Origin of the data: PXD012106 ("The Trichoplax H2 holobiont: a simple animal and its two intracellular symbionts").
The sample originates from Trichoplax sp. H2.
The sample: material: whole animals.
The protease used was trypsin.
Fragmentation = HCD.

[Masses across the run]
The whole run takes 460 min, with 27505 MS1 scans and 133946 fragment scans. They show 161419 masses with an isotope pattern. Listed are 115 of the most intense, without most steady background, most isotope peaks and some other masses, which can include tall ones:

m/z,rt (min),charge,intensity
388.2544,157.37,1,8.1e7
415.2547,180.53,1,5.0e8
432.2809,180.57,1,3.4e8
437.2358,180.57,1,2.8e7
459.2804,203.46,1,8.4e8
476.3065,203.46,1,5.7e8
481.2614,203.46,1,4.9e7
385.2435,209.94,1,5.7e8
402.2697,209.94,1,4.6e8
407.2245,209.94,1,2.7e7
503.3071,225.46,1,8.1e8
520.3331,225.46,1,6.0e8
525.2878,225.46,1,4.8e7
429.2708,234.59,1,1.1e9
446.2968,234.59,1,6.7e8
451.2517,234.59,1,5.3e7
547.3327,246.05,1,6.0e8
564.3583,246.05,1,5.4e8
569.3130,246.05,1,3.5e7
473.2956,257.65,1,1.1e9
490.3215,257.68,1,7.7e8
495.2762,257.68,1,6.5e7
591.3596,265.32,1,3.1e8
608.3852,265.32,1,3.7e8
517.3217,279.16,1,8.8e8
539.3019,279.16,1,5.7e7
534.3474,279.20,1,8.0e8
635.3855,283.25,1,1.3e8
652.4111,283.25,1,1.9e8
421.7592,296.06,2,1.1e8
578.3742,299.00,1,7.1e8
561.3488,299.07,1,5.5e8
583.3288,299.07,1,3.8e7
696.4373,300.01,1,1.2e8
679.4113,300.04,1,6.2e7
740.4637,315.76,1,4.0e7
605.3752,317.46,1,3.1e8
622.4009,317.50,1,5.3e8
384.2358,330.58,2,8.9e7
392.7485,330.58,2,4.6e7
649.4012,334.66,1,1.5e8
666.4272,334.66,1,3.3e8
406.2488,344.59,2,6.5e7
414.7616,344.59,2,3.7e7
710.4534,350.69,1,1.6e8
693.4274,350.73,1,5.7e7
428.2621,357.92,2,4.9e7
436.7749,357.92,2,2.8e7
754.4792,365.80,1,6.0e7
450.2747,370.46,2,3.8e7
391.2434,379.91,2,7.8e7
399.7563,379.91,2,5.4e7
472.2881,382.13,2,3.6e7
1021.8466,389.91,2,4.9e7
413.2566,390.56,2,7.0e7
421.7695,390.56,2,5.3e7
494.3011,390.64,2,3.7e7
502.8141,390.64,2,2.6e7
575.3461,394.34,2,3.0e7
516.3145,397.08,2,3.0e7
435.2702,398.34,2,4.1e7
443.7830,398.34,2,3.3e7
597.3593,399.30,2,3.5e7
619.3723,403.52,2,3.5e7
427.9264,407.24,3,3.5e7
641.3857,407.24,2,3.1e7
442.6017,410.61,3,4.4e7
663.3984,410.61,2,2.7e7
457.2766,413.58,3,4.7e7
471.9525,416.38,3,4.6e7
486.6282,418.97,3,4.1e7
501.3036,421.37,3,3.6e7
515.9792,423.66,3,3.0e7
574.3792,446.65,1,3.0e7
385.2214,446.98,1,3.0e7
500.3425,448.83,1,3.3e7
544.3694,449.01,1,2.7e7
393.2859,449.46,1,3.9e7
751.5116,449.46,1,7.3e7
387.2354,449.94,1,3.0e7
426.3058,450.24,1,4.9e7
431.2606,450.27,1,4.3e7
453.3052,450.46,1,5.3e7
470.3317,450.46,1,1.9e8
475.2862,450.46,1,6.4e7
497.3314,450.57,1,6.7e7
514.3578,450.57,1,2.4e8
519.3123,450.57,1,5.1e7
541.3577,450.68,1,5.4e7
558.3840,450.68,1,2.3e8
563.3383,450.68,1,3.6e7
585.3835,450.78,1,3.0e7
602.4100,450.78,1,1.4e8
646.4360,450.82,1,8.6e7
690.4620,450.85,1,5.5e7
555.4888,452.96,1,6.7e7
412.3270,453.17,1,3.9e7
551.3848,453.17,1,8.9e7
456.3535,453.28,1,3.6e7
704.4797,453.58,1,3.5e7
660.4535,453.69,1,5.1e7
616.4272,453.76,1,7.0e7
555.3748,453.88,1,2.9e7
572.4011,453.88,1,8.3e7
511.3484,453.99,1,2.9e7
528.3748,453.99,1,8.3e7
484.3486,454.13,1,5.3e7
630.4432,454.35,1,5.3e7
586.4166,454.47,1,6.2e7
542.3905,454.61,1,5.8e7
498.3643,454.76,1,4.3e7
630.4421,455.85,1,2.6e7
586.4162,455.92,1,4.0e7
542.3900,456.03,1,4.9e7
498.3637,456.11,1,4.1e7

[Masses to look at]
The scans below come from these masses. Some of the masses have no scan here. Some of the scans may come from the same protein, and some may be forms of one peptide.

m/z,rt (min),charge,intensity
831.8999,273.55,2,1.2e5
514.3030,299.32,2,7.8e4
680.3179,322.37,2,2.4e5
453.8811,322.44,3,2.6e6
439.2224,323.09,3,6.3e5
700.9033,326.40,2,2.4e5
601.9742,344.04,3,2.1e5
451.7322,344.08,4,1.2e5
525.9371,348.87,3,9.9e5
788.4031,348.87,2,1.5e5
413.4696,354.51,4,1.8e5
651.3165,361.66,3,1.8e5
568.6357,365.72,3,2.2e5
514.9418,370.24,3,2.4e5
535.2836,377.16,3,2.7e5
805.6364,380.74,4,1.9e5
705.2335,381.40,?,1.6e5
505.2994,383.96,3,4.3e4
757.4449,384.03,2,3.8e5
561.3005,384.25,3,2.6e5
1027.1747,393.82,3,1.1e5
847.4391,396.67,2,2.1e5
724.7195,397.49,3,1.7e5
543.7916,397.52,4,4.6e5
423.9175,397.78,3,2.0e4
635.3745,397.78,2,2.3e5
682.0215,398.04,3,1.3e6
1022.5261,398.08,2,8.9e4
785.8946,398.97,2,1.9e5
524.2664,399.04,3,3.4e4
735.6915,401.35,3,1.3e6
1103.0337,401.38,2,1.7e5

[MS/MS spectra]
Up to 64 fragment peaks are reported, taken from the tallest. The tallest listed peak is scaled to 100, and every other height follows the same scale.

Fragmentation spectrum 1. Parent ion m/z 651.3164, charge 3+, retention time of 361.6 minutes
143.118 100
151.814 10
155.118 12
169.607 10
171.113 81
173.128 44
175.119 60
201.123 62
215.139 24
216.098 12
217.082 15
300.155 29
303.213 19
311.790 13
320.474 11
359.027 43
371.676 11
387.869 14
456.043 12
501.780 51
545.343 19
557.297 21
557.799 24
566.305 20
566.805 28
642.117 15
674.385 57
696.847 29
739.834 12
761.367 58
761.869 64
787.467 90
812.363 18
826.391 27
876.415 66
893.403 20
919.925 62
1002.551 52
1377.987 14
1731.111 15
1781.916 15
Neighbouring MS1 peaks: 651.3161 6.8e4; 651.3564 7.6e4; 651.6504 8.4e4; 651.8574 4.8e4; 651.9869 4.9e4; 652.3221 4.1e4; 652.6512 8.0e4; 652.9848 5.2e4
Peak labels:
m/z 303.213: y2
m/z 761.367: y6
m/z 696.847: y11^2+
m/z 876.415: y14^2+
m/z 919.925: y15^2+
m/z 201.123: b2
m/z 173.128: a2
Sequences that fit:
- LSTEEAERQFEEAERK: 90%
From: Tropomyosin (TRIADDRAFT_51860, B3RL32, Trichoplax adhaerens)

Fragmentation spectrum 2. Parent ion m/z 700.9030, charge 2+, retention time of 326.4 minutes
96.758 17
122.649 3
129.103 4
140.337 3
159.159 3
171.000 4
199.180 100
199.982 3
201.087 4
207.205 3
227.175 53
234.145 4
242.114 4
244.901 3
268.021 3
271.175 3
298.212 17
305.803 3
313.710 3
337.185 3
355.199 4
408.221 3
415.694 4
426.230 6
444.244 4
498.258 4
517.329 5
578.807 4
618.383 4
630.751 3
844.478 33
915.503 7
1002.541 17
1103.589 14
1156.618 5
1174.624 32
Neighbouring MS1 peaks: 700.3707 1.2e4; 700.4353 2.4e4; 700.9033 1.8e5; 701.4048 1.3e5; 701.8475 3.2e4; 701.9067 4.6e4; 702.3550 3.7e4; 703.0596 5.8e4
Peak labels:
m/z 234.145: y2
m/z 517.329: y5
m/z 618.383: y6
m/z 844.478: y8
m/z 915.503: y9
m/z 1002.541: y10
m/z 1103.589: y11
m/z 1174.624: y12
m/z 227.175: b2
m/z 298.212: b3
m/z 129.103: y1-H2O
m/z 1156.618: y12-H2O
m/z 578.807: y12-H2O^2+
m/z 199.180: a2
m/z 498.258: int(PETGL)
Sequences that fit:
- LIATSAPETGLLSK: 99%
From: Isochorismatase-like domain-containing protein (TRIADDRAFT_20253, B3RI67, Trichoplax adhaerens)

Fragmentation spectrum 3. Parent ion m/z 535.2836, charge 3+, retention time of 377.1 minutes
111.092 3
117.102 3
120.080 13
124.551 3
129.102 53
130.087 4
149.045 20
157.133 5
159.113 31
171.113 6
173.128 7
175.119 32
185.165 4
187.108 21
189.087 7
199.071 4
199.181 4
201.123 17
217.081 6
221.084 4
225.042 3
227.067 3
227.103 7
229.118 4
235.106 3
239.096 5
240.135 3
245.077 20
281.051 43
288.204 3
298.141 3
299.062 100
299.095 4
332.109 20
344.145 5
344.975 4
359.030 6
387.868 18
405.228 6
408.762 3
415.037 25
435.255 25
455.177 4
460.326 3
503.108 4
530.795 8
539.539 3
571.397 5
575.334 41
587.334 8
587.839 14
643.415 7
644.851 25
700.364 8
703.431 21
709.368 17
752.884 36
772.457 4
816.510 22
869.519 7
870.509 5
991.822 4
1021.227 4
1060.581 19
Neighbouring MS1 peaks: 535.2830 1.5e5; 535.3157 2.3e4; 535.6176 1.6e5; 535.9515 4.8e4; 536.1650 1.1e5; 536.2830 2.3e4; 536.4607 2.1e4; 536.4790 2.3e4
Peak labels:
m/z 175.119: y1
m/z 405.228: y3
m/z 575.334: y5
m/z 703.431: y6
m/z 816.510: y7
m/z 408.762: y7^2+
m/z 1060.581: y9
m/z 530.795: y9^2+
m/z 587.334: y10^2+
m/z 644.851: y11^2+
m/z 709.368: y12^2+
m/z 752.884: y13^2+
m/z 187.108: b2
m/z 700.364: y12-H2O^2+
m/z 298.141: b3-H2O
m/z 159.113: a2
m/z 332.109: int(SED)
m/z 344.145: int(DLD)
Sequences that fit:
- VSEDLDELKGIMVR: 99%
From: Vesicle-associated membrane protein 7 (TRIADDRAFT_30367, B3S793, Trichoplax adhaerens)

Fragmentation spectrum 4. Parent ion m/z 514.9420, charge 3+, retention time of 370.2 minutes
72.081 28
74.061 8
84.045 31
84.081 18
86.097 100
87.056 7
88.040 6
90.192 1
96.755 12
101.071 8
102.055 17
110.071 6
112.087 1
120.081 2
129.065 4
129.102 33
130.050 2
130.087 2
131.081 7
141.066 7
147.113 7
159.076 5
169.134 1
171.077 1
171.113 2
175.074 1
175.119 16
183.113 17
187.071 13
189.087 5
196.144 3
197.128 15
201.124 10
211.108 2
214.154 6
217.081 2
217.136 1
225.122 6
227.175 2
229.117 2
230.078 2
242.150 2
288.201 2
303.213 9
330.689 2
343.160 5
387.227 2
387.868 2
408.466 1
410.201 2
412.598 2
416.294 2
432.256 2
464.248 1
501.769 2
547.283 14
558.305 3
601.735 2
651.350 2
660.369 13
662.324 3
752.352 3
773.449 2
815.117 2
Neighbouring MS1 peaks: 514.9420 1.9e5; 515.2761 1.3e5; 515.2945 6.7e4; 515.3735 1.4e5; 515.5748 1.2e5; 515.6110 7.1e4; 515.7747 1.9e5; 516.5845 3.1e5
Peak labels:
m/z 175.119: y1
m/z 303.213: y2
m/z 432.256: y3
m/z 547.283: y4
m/z 660.369: y5
m/z 330.689: y5^2+
m/z 773.449: y6
m/z 387.227: y6^2+
m/z 501.769: y8^2+
m/z 558.305: y9^2+
m/z 242.150: b2
m/z 225.122: b2-NH3
m/z 410.201: b4-H2O
m/z 752.352: b7-H2O
m/z 101.071: a1
m/z 214.154: a2
m/z 343.160: int(IND)
m/z 84.045: immonium E-H2O
m/z 84.081: immonium K-NH3
m/z 86.097: immonium L/I
m/z 87.056: immonium N
m/z 88.040: immonium D
m/z 102.055: immonium E
m/z 112.087: immonium R-NH3
Sequences that fit:
- QLGEINDLLDEKR: 99%
From: Tropomyosin (TRIADDRAFT_51860, B3RL32, Trichoplax adhaerens)

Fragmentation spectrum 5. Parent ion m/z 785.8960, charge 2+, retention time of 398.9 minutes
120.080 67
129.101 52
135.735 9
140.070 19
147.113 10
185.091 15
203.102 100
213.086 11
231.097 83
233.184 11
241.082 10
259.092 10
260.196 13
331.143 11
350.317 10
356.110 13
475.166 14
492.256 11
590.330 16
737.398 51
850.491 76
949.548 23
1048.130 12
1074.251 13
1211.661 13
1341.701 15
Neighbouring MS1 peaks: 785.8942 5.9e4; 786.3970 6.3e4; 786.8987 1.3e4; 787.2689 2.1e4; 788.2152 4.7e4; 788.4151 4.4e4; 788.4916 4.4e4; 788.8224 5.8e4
Peak labels:
m/z 147.113: y1
m/z 260.196: y2
m/z 590.330: y5
m/z 737.398: y6
m/z 850.491: y7
m/z 949.548: y8
m/z 1211.661: y10
m/z 231.097: b2
m/z 475.166: b4
m/z 129.101: y1-H2O
m/z 213.086: b2-H2O
m/z 203.102: a2
m/z 241.082: int(EE-H2O)
m/z 259.092: int(EE)
m/z 331.143: int(C(cam)GL)
m/z 120.080: immonium F
Sequences that fit:
- TEEDFVLFC(cam)GLLK: 99%
From: Death domain-containing protein (TRIADDRAFT_59584, B3S5E1, Trichoplax adhaerens)

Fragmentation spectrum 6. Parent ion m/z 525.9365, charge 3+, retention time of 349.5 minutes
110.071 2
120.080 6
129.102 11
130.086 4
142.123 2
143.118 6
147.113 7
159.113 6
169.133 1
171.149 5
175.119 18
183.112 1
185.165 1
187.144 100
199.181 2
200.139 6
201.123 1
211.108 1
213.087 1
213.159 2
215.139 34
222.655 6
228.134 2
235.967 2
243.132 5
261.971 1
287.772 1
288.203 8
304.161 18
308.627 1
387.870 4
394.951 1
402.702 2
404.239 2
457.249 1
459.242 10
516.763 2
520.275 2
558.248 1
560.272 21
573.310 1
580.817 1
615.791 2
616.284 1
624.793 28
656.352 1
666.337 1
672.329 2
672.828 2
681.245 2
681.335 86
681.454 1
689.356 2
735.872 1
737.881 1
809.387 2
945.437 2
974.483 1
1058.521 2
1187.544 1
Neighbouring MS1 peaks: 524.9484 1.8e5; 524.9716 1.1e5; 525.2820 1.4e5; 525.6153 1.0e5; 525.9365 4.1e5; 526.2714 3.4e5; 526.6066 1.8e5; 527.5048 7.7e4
Peak labels:
m/z 175.119: y1
m/z 304.161: y2
m/z 402.702: y6^2+
m/z 459.242: y7^2+
m/z 560.272: y9^2+
m/z 624.793: y10^2+
m/z 681.335: y11^2+
m/z 737.881: y12^2+
m/z 215.139: b2
m/z 615.791: y10-H2O^2+
m/z 616.284: y10-NH3^2+
m/z 672.828: y11-NH3^2+
m/z 187.144: a2
m/z 200.139: int(LN-CO)
m/z 228.134: int(LN)
m/z 243.132: int(LE)
Sequences that fit:
- TLLESDLNRTEER: 99%
From: Tropomyosin (TRIADDRAFT_51860, B3RL32, Trichoplax adhaerens)

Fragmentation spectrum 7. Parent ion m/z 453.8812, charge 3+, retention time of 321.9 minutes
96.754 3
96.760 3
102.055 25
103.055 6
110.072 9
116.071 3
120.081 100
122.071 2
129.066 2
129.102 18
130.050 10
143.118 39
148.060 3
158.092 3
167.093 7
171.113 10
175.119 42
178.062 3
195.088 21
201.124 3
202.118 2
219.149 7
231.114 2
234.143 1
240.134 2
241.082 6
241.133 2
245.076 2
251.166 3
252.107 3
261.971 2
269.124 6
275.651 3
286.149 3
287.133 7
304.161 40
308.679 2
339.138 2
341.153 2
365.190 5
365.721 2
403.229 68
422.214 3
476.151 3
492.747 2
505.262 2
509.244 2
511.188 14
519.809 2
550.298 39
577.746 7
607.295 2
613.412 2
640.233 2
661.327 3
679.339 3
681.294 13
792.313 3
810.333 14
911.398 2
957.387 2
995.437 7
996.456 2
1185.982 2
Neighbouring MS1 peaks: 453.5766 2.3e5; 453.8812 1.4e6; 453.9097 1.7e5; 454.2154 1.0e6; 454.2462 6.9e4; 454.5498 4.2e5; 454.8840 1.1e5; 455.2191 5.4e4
Peak labels:
m/z 175.119: y1
m/z 304.161: y2
m/z 403.229: y3
m/z 202.118: y3^2+
m/z 550.298: y4
m/z 275.651: y4^2+
m/z 679.339: y5
m/z 995.437: y9
m/z 171.113: b2
m/z 365.190: b4
m/z 422.214: b5
m/z 509.244: b6
m/z 681.294: b8
m/z 341.153: b8^2+
m/z 810.333: b9
m/z 158.092: y1-NH3
m/z 286.149: y2-H2O
m/z 287.133: y2-NH3
m/z 661.327: y5-H2O
m/z 143.118: a2
m/z 167.093: int(GH-CO)
m/z 195.088: int(GH)
m/z 245.076: int(DE)
m/z 252.107: int(GHG)
m/z 339.138: int(GHGS)
m/z 102.055: immonium E
m/z 110.072: immonium H
m/z 120.081: immonium F
Sequences that fit:
- AVGHGSGDEFVER: 99%
From: Microsomal glutathione S-transferase 1 (TRIADDRAFT_63627, B3RNC7, Trichoplax adhaerens)

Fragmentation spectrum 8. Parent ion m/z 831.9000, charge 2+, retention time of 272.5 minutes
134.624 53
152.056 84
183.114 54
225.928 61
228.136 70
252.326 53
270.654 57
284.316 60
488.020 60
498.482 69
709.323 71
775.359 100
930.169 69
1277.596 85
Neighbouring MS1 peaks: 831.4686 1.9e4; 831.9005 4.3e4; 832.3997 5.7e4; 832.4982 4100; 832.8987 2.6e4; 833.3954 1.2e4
Peak labels:
m/z 1277.596: y11
m/z 228.136: b2
m/z 775.359: b8
m/z 709.323: y13-H2O^2+
Sequences that fit:
- LNSASTSNLDLENER: 60%
From: Tropomyosin (TRIADDRAFT_51860, B3RL32, Trichoplax adhaerens), if the peptide is right

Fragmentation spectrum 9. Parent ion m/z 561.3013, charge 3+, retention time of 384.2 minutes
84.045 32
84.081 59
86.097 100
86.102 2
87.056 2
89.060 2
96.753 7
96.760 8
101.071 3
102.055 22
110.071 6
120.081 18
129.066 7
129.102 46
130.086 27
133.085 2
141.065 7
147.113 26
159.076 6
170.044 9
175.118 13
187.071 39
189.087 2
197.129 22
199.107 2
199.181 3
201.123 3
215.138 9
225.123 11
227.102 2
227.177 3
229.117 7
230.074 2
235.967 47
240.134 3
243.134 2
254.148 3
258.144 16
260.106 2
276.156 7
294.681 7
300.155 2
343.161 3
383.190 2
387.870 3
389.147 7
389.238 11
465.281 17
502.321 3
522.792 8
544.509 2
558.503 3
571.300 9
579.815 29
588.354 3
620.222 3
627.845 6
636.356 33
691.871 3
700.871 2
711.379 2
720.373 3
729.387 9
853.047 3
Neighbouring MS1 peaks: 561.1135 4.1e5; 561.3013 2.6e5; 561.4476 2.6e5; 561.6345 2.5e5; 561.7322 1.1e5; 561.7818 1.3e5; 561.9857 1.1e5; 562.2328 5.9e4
Peak labels:
m/z 175.118: y1
m/z 588.354: y4
m/z 294.681: y4^2+
m/z 465.281: y7^2+
m/z 522.792: y8^2+
m/z 579.815: y9^2+
m/z 636.356: y10^2+
m/z 700.871: y11^2+
m/z 729.387: y12^2+
m/z 225.123: b2
m/z 571.300: y9-NH3^2+
m/z 627.845: y10-NH3^2+
m/z 691.871: y11-H2O^2+
m/z 720.373: y12-H2O^2+
m/z 84.045: a1
m/z 197.129: a2
m/z 254.148: a3
m/z 159.076: int(GE-CO)
m/z 187.071: int(GE)
m/z 199.181: int(LL-CO)
m/z 201.123: int(DL-CO)
m/z 215.138: int(EI-CO)
m/z 227.177: int(LL)
m/z 229.117: int(DL)
m/z 230.074: int(ND)
m/z 240.134: int(EK-H2O)
m/z 243.134: int(EI)
m/z 258.144: int(EK)
m/z 300.155: int(LGE)
m/z 343.161: int(IND)
m/z 84.081: immonium K-NH3
m/z 86.097: immonium L/I
m/z 87.056: immonium N
m/z 101.071: immonium Q
m/z 102.055: immonium E
Sequences that fit:
- (pyro)-QLGEINDLLDEKRR: 99%
From: Tropomyosin (TRIADDRAFT_51860, B3RL32, Trichoplax adhaerens)

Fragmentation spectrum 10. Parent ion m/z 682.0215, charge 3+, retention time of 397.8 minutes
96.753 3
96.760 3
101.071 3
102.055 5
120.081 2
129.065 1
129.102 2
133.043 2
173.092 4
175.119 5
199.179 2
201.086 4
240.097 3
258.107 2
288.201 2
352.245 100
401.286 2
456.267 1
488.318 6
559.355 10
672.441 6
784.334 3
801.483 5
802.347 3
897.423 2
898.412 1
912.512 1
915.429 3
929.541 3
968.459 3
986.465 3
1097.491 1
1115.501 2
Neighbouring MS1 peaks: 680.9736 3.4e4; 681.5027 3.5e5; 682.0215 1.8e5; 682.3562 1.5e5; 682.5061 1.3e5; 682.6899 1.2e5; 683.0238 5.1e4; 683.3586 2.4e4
Peak labels:
m/z 175.119: y1
m/z 288.201: y2
m/z 401.286: y3
m/z 488.318: y4
m/z 559.355: y5
m/z 672.441: y6
m/z 801.483: y7
m/z 929.541: y8
m/z 201.086: b2
m/z 802.347: b7
m/z 915.429: b8
m/z 986.465: b9
m/z 1115.501: b10
m/z 912.512: y8-NH3
m/z 456.267: y8-H2O^2+
m/z 784.334: b7-H2O
m/z 897.423: b8-H2O
m/z 898.412: b8-NH3
m/z 968.459: b9-H2O
m/z 1097.491: b10-H2O
m/z 102.055: a1
m/z 173.092: a2
m/z 101.071: immonium Q
m/z 133.043: immonium C(cam)
Sequences that fit:
- EAC(cam)GRLDIAEQELASLIR: 98%
From: Tropomyosin (TRIADDRAFT_51860, B3RL32, Trichoplax adhaerens)

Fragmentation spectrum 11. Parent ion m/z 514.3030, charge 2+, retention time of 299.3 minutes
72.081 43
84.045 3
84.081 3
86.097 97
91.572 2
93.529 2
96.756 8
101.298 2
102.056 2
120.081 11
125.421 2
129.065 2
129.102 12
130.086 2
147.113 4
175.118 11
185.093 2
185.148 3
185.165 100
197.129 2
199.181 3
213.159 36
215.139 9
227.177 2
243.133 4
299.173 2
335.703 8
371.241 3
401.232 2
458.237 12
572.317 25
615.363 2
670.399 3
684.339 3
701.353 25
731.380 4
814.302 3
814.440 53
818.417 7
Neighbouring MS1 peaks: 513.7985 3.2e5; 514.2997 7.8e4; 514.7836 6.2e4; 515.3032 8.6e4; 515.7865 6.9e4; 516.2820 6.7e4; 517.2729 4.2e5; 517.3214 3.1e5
Peak labels: no ion series assigned
Sequences that fit: unidentified

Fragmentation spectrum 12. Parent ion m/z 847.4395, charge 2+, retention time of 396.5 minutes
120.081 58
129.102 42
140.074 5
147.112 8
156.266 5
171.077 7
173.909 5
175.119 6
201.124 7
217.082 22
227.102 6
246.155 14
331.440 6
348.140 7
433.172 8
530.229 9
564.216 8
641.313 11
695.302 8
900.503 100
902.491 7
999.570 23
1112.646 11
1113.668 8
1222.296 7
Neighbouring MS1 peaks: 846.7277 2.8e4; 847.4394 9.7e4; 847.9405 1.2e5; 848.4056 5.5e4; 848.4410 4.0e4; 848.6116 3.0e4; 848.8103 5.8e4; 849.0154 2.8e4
Peak labels:
m/z 147.112: y1
m/z 900.503: y8
m/z 999.570: y9
m/z 1112.646: y10
m/z 217.082: b2
m/z 695.302: b6
m/z 129.102: y1-H2O
m/z 433.172: b4-H2O
m/z 564.216: b5-H2O
m/z 227.102: int(PE)
m/z 641.313: int(PETEAL)
m/z 120.081: immonium F
Sequences that fit:
- TDFSMLVPETEALLK: 90%
From: Isochorismatase-like domain-containing protein (TRIADDRAFT_20253, B3RI67, Trichoplax adhaerens)

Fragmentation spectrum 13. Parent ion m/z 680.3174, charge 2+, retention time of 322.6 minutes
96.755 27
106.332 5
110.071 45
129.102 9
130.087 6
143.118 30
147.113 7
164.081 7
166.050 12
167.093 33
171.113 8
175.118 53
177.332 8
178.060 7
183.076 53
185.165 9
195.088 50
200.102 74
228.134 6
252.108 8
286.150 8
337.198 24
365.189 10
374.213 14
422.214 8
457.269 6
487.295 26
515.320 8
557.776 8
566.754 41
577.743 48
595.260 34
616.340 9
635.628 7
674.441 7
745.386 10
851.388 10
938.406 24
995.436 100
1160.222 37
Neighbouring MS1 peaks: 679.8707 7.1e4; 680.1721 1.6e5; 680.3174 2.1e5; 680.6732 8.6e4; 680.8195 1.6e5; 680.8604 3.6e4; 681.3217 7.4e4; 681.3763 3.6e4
Same neutral mass as scan 7, at another charge. The peaks in common include scan 7's b2, b4, b5, y1 and y9.
Peak labels:
m/z 175.118: y1
m/z 851.388: y7
m/z 938.406: y8
m/z 995.436: y9
m/z 566.754: y10^2+
m/z 595.260: y11^2+
m/z 171.113: b2
m/z 228.134: b3
m/z 365.189: b4
m/z 422.214: b5
m/z 286.150: y2-H2O
m/z 143.118: a2
m/z 337.198: a4
m/z 167.093: int(GH-CO)
m/z 195.088: int(GH)
m/z 252.108: int(GHG)
m/z 110.071: immonium H
Sequences that fit:
- AVGHGSGDEFVER: 99%
From: Microsomal glutathione S-transferase 1 (TRIADDRAFT_63627, B3RNC7, Trichoplax adhaerens)

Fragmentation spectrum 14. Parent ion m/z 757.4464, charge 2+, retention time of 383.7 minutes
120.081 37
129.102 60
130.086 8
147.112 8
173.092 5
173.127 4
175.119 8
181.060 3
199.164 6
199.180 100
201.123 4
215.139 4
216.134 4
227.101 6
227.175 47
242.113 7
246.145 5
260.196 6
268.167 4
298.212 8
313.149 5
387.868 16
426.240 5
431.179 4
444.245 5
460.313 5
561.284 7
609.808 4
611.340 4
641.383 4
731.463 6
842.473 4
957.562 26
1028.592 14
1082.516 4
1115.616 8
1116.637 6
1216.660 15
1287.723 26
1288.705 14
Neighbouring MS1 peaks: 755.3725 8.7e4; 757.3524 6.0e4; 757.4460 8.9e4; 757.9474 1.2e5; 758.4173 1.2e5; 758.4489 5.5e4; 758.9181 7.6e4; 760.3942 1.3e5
Compared with scan 2, the neutral mass is about 113.09 Da heavier. The peaks in common include scan 2's b2 and b3. Shifted by that mass: that scan's y6 to 731.463 (y7 here), y8 to 957.562 (y9 here), y9 to 1028.592 (y10 here), y10 to 1115.616 (y11 here), y11 to 1216.660 (y12 here).
Peak labels:
m/z 260.196: y2
m/z 460.313: y4
m/z 731.463: y7
m/z 957.562: y9
m/z 1028.592: y10
m/z 1115.616: y11
m/z 1216.660: y12
m/z 1287.723: y13
m/z 227.175: b2
m/z 298.212: b3
m/z 199.180: a2
m/z 173.092: int(AT)
m/z 173.127: int(LS-CO)
m/z 201.123: int(LS)
m/z 216.134: int(SK)
m/z 227.101: int(PE)
m/z 611.340: int(PETGLL)
Sequences that fit:
- LIATSAPETGLLSKL: 99%
From: Isochorismatase-like domain-containing protein (TRIADDRAFT_20253, B3RI67, Trichoplax adhaerens)

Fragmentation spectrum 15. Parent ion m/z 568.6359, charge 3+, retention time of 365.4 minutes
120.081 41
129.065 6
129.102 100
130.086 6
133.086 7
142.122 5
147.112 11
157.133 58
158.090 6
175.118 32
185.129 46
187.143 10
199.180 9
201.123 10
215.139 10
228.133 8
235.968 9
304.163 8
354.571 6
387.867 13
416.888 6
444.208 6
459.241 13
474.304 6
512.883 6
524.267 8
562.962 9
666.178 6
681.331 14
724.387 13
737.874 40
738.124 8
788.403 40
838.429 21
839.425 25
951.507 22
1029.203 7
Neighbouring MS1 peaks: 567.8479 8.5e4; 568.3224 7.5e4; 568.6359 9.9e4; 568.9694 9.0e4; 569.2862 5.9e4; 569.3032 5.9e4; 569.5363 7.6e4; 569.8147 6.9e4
Compared with scan 6, this peptide measures about 128.10 Da heavier. The peaks in common include that scan's y1, y2, y7^2+, y11^2+ and y12^2+.
Peak labels:
m/z 175.118: y1
m/z 304.163: y2
m/z 459.241: y7^2+
m/z 681.331: y11^2+
m/z 737.874: y12^2+
m/z 788.403: y13^2+
m/z 158.090: y1-NH3
m/z 562.962: parent-NH3^3+
Sequences that fit:
- KTLLESDLNRTEER: 90%
From: Tropomyosin (TRIADDRAFT_51860, B3RL32, Trichoplax adhaerens)

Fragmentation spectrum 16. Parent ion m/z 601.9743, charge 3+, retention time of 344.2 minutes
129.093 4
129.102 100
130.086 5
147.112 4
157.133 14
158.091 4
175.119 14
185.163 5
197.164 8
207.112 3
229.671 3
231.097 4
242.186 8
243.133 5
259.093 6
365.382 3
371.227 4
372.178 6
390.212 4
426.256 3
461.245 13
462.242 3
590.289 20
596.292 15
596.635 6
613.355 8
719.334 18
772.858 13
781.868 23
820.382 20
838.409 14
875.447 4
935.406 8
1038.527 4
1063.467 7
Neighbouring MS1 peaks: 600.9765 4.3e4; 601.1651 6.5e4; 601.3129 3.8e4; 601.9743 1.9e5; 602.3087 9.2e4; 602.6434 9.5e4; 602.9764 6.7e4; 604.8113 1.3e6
Peak labels:
m/z 175.119: y1
m/z 390.212: y3
m/z 461.245: y4
m/z 590.289: y5
m/z 719.334: y6
m/z 820.382: y7
m/z 935.406: y8
m/z 1063.467: y9
m/z 781.868: y13^2+
m/z 838.409: y14^2+
m/z 242.186: b2
m/z 371.227: b3
m/z 613.355: b5
m/z 158.091: y1-NH3
m/z 772.858: y13-H2O^2+
m/z 426.256: b7-H2O^2+
m/z 231.097: int(TE)
m/z 243.133: int(LE)
m/z 259.093: int(EE)
m/z 372.178: int(LEE)
Sequences that fit:
- KLEELKQDTEEANTR: 99%
From: Tropomyosin (TRIADDRAFT_51860, B3RL32, Trichoplax adhaerens)

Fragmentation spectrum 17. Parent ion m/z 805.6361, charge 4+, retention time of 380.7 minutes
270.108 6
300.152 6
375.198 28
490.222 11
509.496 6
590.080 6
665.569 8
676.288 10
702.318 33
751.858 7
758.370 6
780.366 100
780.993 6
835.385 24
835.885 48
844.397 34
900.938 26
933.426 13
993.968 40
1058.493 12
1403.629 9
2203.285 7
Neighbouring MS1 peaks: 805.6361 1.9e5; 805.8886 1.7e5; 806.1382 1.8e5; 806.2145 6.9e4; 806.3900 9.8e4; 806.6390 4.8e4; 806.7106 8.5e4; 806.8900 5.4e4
Peak labels:
m/z 375.198: y3
m/z 490.222: y4
m/z 676.288: y6
m/z 933.426: y8
m/z 1403.629: y12
m/z 702.318: y12^2+
m/z 751.858: y13^2+
m/z 780.366: y14^2+
m/z 844.397: y15^2+
m/z 900.938: y16^2+
m/z 993.968: y18^2+
m/z 1058.493: y19^2+
m/z 835.385: y15-H2O^2+
m/z 835.885: y15-NH3^2+
m/z 758.370: b8-H2O
m/z 300.152: int(LEG)
Sequences that fit:
- ASSSDSKITNLEGELQGVNENLKEADDAER: 90%
From: Tropomyosin (TRIADDRAFT_51860, B3RL32, Trichoplax adhaerens)

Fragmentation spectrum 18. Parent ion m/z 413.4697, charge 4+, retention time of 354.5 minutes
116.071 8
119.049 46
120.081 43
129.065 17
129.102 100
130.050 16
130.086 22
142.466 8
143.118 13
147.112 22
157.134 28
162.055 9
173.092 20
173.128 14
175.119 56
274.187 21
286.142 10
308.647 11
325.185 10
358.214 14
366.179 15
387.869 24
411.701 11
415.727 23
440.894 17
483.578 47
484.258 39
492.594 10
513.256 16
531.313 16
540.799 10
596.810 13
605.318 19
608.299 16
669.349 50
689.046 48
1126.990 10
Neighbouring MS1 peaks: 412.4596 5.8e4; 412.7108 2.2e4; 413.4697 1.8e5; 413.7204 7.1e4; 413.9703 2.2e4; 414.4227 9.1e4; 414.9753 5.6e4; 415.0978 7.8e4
Peak labels:
m/z 175.119: y1
m/z 358.214: y6^2+
m/z 415.727: y7^2+
m/z 484.258: y8^2+
m/z 540.799: y9^2+
m/z 605.318: y10^2+
m/z 669.349: y11^2+
m/z 513.256: y13^3+
m/z 596.810: y10-NH3^2+
m/z 157.134: a2
m/z 366.179: int(LHD)
Sequences that fit:
- LAEQELHDRELAAR: 99%
From: Uncharacterized protein (TRIADDRAFT_25995, B3RY95, Trichoplax adhaerens)

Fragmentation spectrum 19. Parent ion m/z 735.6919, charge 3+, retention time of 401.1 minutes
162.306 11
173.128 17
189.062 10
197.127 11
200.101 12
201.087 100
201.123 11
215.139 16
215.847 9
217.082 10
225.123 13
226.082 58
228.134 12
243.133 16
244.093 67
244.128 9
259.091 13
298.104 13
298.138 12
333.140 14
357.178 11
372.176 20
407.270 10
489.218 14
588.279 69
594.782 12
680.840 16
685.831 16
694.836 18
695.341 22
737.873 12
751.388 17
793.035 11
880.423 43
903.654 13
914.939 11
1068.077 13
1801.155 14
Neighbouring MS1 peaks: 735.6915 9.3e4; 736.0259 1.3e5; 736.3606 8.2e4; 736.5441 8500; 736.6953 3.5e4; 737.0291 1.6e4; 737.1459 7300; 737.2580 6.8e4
Peak labels:
m/z 333.140: y3
m/z 489.218: b4
m/z 588.279: b5
m/z 594.782: b10^2+
m/z 694.836: b12^2+
m/z 751.388: b13^2+
m/z 880.423: b15^2+
m/z 201.087: y2-H2O
m/z 685.831: b12-H2O^2+
m/z 357.178: int(ELN)
m/z 372.176: int(LEE)
m/z 695.341: b12^2+ isotope
Sequences that fit:
- KC(cam)EAVKDELDSILEELNEA: 90%
From: Tropomyosin (TRIADDRAFT_51860, B3RL32, Trichoplax adhaerens)

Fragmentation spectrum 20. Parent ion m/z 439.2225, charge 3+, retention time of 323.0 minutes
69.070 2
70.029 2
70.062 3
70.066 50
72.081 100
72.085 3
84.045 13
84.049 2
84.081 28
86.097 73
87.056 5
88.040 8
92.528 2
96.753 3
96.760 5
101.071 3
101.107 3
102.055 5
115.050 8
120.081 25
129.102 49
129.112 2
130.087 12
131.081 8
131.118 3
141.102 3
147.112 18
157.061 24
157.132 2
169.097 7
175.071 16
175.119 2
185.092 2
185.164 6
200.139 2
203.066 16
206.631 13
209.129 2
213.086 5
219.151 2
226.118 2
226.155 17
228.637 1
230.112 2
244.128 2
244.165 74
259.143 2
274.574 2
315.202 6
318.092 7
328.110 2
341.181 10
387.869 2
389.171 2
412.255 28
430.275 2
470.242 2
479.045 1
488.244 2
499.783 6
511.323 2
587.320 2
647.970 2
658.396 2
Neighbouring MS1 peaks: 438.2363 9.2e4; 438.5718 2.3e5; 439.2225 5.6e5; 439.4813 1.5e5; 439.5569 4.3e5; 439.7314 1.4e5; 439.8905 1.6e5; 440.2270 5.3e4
Peak labels:
m/z 147.112: y1
m/z 244.165: y2
m/z 315.202: y3
m/z 412.255: y4
m/z 206.631: y4^2+
m/z 511.323: y5
m/z 658.396: y6
m/z 499.783: y9^2+
m/z 203.066: b2
m/z 318.092: b3
m/z 129.102: y1-H2O
m/z 130.087: y1-NH3
m/z 226.155: y2-H2O
m/z 175.071: a2
m/z 141.102: int(PA-CO)
m/z 169.097: int(PA)
m/z 185.092: int(DP-CO)
m/z 213.086: int(DP)
m/z 244.128: int(DK)
m/z 341.181: int(PDK)
m/z 587.320: int(PDKFV)
m/z 70.066: immonium P
m/z 72.081: immonium V
m/z 84.081: immonium K-NH3
m/z 88.040: immonium D
m/z 101.107: immonium K
m/z 120.081: immonium F
Sequences that fit:
- SDDPDKFVPAPK: 99%
From: Aminotransferase class I/classII large domain-containing protein (TRIADDRAFT_53439, B3RP84, Trichoplax adhaerens)

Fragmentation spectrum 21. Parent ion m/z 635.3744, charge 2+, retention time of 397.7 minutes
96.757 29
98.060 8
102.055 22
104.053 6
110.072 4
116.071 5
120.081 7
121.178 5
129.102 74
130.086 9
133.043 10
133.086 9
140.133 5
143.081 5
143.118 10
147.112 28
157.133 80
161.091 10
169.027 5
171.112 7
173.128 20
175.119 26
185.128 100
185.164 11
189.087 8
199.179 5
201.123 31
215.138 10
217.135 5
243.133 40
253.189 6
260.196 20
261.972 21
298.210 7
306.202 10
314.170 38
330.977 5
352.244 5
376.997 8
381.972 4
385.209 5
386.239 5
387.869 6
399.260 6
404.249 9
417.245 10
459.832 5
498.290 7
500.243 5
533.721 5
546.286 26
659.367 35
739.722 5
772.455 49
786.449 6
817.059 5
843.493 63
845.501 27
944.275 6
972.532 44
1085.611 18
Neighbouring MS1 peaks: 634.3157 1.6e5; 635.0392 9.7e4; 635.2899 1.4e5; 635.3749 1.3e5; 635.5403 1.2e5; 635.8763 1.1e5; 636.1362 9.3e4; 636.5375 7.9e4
Peak labels:
m/z 175.119: y1
m/z 417.245: y3
m/z 546.286: y4
m/z 659.367: y5
m/z 772.455: y6
m/z 843.493: y7
m/z 972.532: y8
m/z 1085.611: y9
m/z 185.128: b2
m/z 298.210: b3
m/z 498.290: b5
m/z 157.133: a2
m/z 215.138: int(LE-CO)
m/z 243.133: int(LE)
m/z 314.170: int(LEA)
m/z 102.055: immonium E
Sequences that fit:
- ALLEALIEIER: 99%
From: Death domain-containing protein (TRIADDRAFT_59584, B3S5E1, Trichoplax adhaerens)

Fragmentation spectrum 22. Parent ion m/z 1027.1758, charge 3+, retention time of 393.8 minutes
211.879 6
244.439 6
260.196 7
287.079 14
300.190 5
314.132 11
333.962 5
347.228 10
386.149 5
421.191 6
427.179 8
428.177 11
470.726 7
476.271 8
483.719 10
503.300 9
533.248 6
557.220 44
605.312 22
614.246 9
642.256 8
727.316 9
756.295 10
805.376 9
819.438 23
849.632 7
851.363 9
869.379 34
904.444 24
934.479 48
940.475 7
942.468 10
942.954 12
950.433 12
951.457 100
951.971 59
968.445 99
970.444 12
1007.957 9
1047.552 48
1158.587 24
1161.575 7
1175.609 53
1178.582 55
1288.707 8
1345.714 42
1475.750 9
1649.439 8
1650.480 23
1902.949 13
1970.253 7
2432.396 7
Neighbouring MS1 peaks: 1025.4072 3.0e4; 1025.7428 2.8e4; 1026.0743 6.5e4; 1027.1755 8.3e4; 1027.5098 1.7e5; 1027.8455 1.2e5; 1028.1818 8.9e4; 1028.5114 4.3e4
Peak labels:
m/z 260.196: y2
m/z 347.228: y3
m/z 476.271: y4
m/z 605.312: y5
m/z 819.438: y7
m/z 934.479: y8
m/z 1047.552: y9
m/z 1175.609: y10
m/z 1288.707: y11
m/z 1345.714: y12
m/z 951.457: y17^2+
m/z 642.256: b5
m/z 756.295: b6
m/z 869.379: b7
m/z 968.445: b8
m/z 533.248: b9^2+
m/z 1178.582: b10
m/z 1158.587: y10-NH3
m/z 942.468: y17-H2O^2+
m/z 942.954: y17-NH3^2+
m/z 805.376: b7-CH4SO
m/z 851.363: b7-H2O
m/z 904.444: b8-CH4SO
m/z 950.433: b8-H2O
m/z 314.132: int(PTD)
m/z 428.177: int(PTDN)
m/z 557.220: int(PTDNE)
Sequences that fit:
- EDM(ox)HLNIVPIPTDNEGIQIDTLEESLK: 99%
From: Aminotransferase class I/classII large domain-containing protein (TRIADDRAFT_53439, B3RP84, Trichoplax adhaerens)

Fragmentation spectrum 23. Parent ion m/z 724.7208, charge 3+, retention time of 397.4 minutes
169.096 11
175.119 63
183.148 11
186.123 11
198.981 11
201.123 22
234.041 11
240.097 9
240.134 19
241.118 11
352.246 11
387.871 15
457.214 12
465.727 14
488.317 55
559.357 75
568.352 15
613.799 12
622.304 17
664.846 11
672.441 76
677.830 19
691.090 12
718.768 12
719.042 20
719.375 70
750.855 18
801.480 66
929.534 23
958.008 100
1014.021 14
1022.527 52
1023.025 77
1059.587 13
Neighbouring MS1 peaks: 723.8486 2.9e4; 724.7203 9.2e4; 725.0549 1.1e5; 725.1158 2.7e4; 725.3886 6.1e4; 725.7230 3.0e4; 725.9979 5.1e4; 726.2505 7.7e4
Against scan 10, the neutral mass is about 128.10 Da heavier. The peaks in common include that scan's y1, y4, y5, y6, y7 and y8.
Peak labels:
m/z 175.119: y1
m/z 488.317: y4
m/z 559.357: y5
m/z 672.441: y6
m/z 801.480: y7
m/z 929.534: y8
m/z 958.008: y17^2+
m/z 1022.527: y18^2+
m/z 465.727: b8^2+
m/z 622.304: b11^2+
m/z 750.855: b13^2+
m/z 1014.021: y18-NH3^2+
m/z 240.134: b2-H2O
m/z 241.118: b2-NH3
m/z 457.214: b8-NH3^2+
m/z 613.799: b11-NH3^2+
m/z 677.830: b12-NH3^2+
m/z 719.042: parent-NH3^3+
m/z 201.123: int(SL)
m/z 1023.025: y18^2+ isotope
Sequences that fit:
- KEAC(cam)GRLDIAEQELASLIR: 99%
From: Tropomyosin (TRIADDRAFT_51860, B3RL32, Trichoplax adhaerens)

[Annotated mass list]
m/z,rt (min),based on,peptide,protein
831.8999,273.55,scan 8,LNSASTSNLDLENER (uncertain),"Tropomyosin (B3RL32), if the peptide is right"
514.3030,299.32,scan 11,unlabelled,-
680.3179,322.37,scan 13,AVGHGSGDEFVER,Microsomal glutathione S-transferase 1 (B3RNC7)
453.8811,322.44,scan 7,AVGHGSGDEFVER,Microsomal glutathione S-transferase 1 (B3RNC7)
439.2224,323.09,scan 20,SDDPDKFVPAPK,Aminotransferase class I/classII large domain-containing protein (B3RP84)
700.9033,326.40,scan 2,LIATSAPETGLLSK,Isochorismatase-like domain-containing protein (B3RI67)
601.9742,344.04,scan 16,KLEELKQDTEEANTR,Tropomyosin (B3RL32)
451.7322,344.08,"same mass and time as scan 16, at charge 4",KLEELKQDTEEANTR,Tropomyosin (B3RL32)
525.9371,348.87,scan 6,TLLESDLNRTEER,Tropomyosin (B3RL32)
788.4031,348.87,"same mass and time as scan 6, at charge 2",TLLESDLNRTEER,Tropomyosin (B3RL32)
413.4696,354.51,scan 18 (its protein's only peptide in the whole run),LAEQELHDRELAAR,Uncharacterized protein (B3RY95) (rests on one peptide)
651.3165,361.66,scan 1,LSTEEAERQFEEAERK,Tropomyosin (B3RL32)
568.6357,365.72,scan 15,KTLLESDLNRTEER,Tropomyosin (B3RL32)
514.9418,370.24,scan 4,QLGEINDLLDEKR,Tropomyosin (B3RL32)
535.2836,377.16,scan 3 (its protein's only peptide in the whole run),VSEDLDELKGIMVR,Vesicle-associated membrane protein 7 (B3S793) (rests on one peptide)
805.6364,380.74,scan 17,ASSSDSKITNLEGELQGVNENLKEADDAER,Tropomyosin (B3RL32)
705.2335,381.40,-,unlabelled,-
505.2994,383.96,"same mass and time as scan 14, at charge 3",LIATSAPETGLLSKL,Isochorismatase-like domain-containing protein (B3RI67)
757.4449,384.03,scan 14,LIATSAPETGLLSKL,Isochorismatase-like domain-containing protein (B3RI67)
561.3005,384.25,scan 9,(pyro)-QLGEINDLLDEKRR,Tropomyosin (B3RL32)
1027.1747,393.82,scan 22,EDM(ox)HLNIVPIPTDNEGIQIDTLEESLK,Aminotransferase class I/classII large domain-containing protein (B3RP84)
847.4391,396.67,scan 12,TDFSMLVPETEALLK,Isochorismatase-like domain-containing protein (B3RI67)
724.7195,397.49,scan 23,KEAC(cam)GRLDIAEQELASLIR,Tropomyosin (B3RL32)
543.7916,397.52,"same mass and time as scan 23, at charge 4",KEAC(cam)GRLDIAEQELASLIR,Tropomyosin (B3RL32)
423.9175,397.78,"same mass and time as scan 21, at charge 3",ALLEALIEIER,Death domain-containing protein (B3S5E1)
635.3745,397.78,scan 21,ALLEALIEIER,Death domain-containing protein (B3S5E1)
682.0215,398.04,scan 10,EAC(cam)GRLDIAEQELASLIR,Tropomyosin (B3RL32)
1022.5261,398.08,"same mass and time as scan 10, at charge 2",EAC(cam)GRLDIAEQELASLIR,Tropomyosin (B3RL32)
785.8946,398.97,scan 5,TEEDFVLFC(cam)GLLK,Death domain-containing protein (B3S5E1)
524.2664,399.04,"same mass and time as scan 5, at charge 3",TEEDFVLFC(cam)GLLK,Death domain-containing protein (B3S5E1)
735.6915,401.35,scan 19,KC(cam)EAVKDELDSILEELNEA,Tropomyosin (B3RL32)
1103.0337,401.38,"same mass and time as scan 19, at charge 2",KC(cam)EAVKDELDSILEELNEA,Tropomyosin (B3RL32)

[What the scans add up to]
- Scans 1, 4, 6, 9, 10, 15, 16, 17, 19 and 23: 10 peptides of Tropomyosin (TRIADDRAFT_51860, B3RL32, Trichoplax adhaerens). These scans cover residues 10-24, 33-51, 53-66, 114-129, 144-173 and 213-245 of its 245 residues. Scan 8 may belong here too.
- Scans 2, 12 and 14: 3 peptides of Isochorismatase-like domain-containing protein (TRIADDRAFT_20253, B3RI67, Trichoplax adhaerens). These scans cover residues 84-98 and 185-199 of its 199 residues.
- Scans 5 and 21: 2 peptides of Death domain-containing protein (TRIADDRAFT_59584, B3S5E1, Trichoplax adhaerens). These scans cover residues 66-78 and 195-205 of its 220 residues.
- Scans 20 and 22: 2 peptides of Aminotransferase class I/classII large domain-containing protein (TRIADDRAFT_53439, B3RP84, Trichoplax adhaerens). These scans cover residues 125-151 and 217-228 of its 412 residues.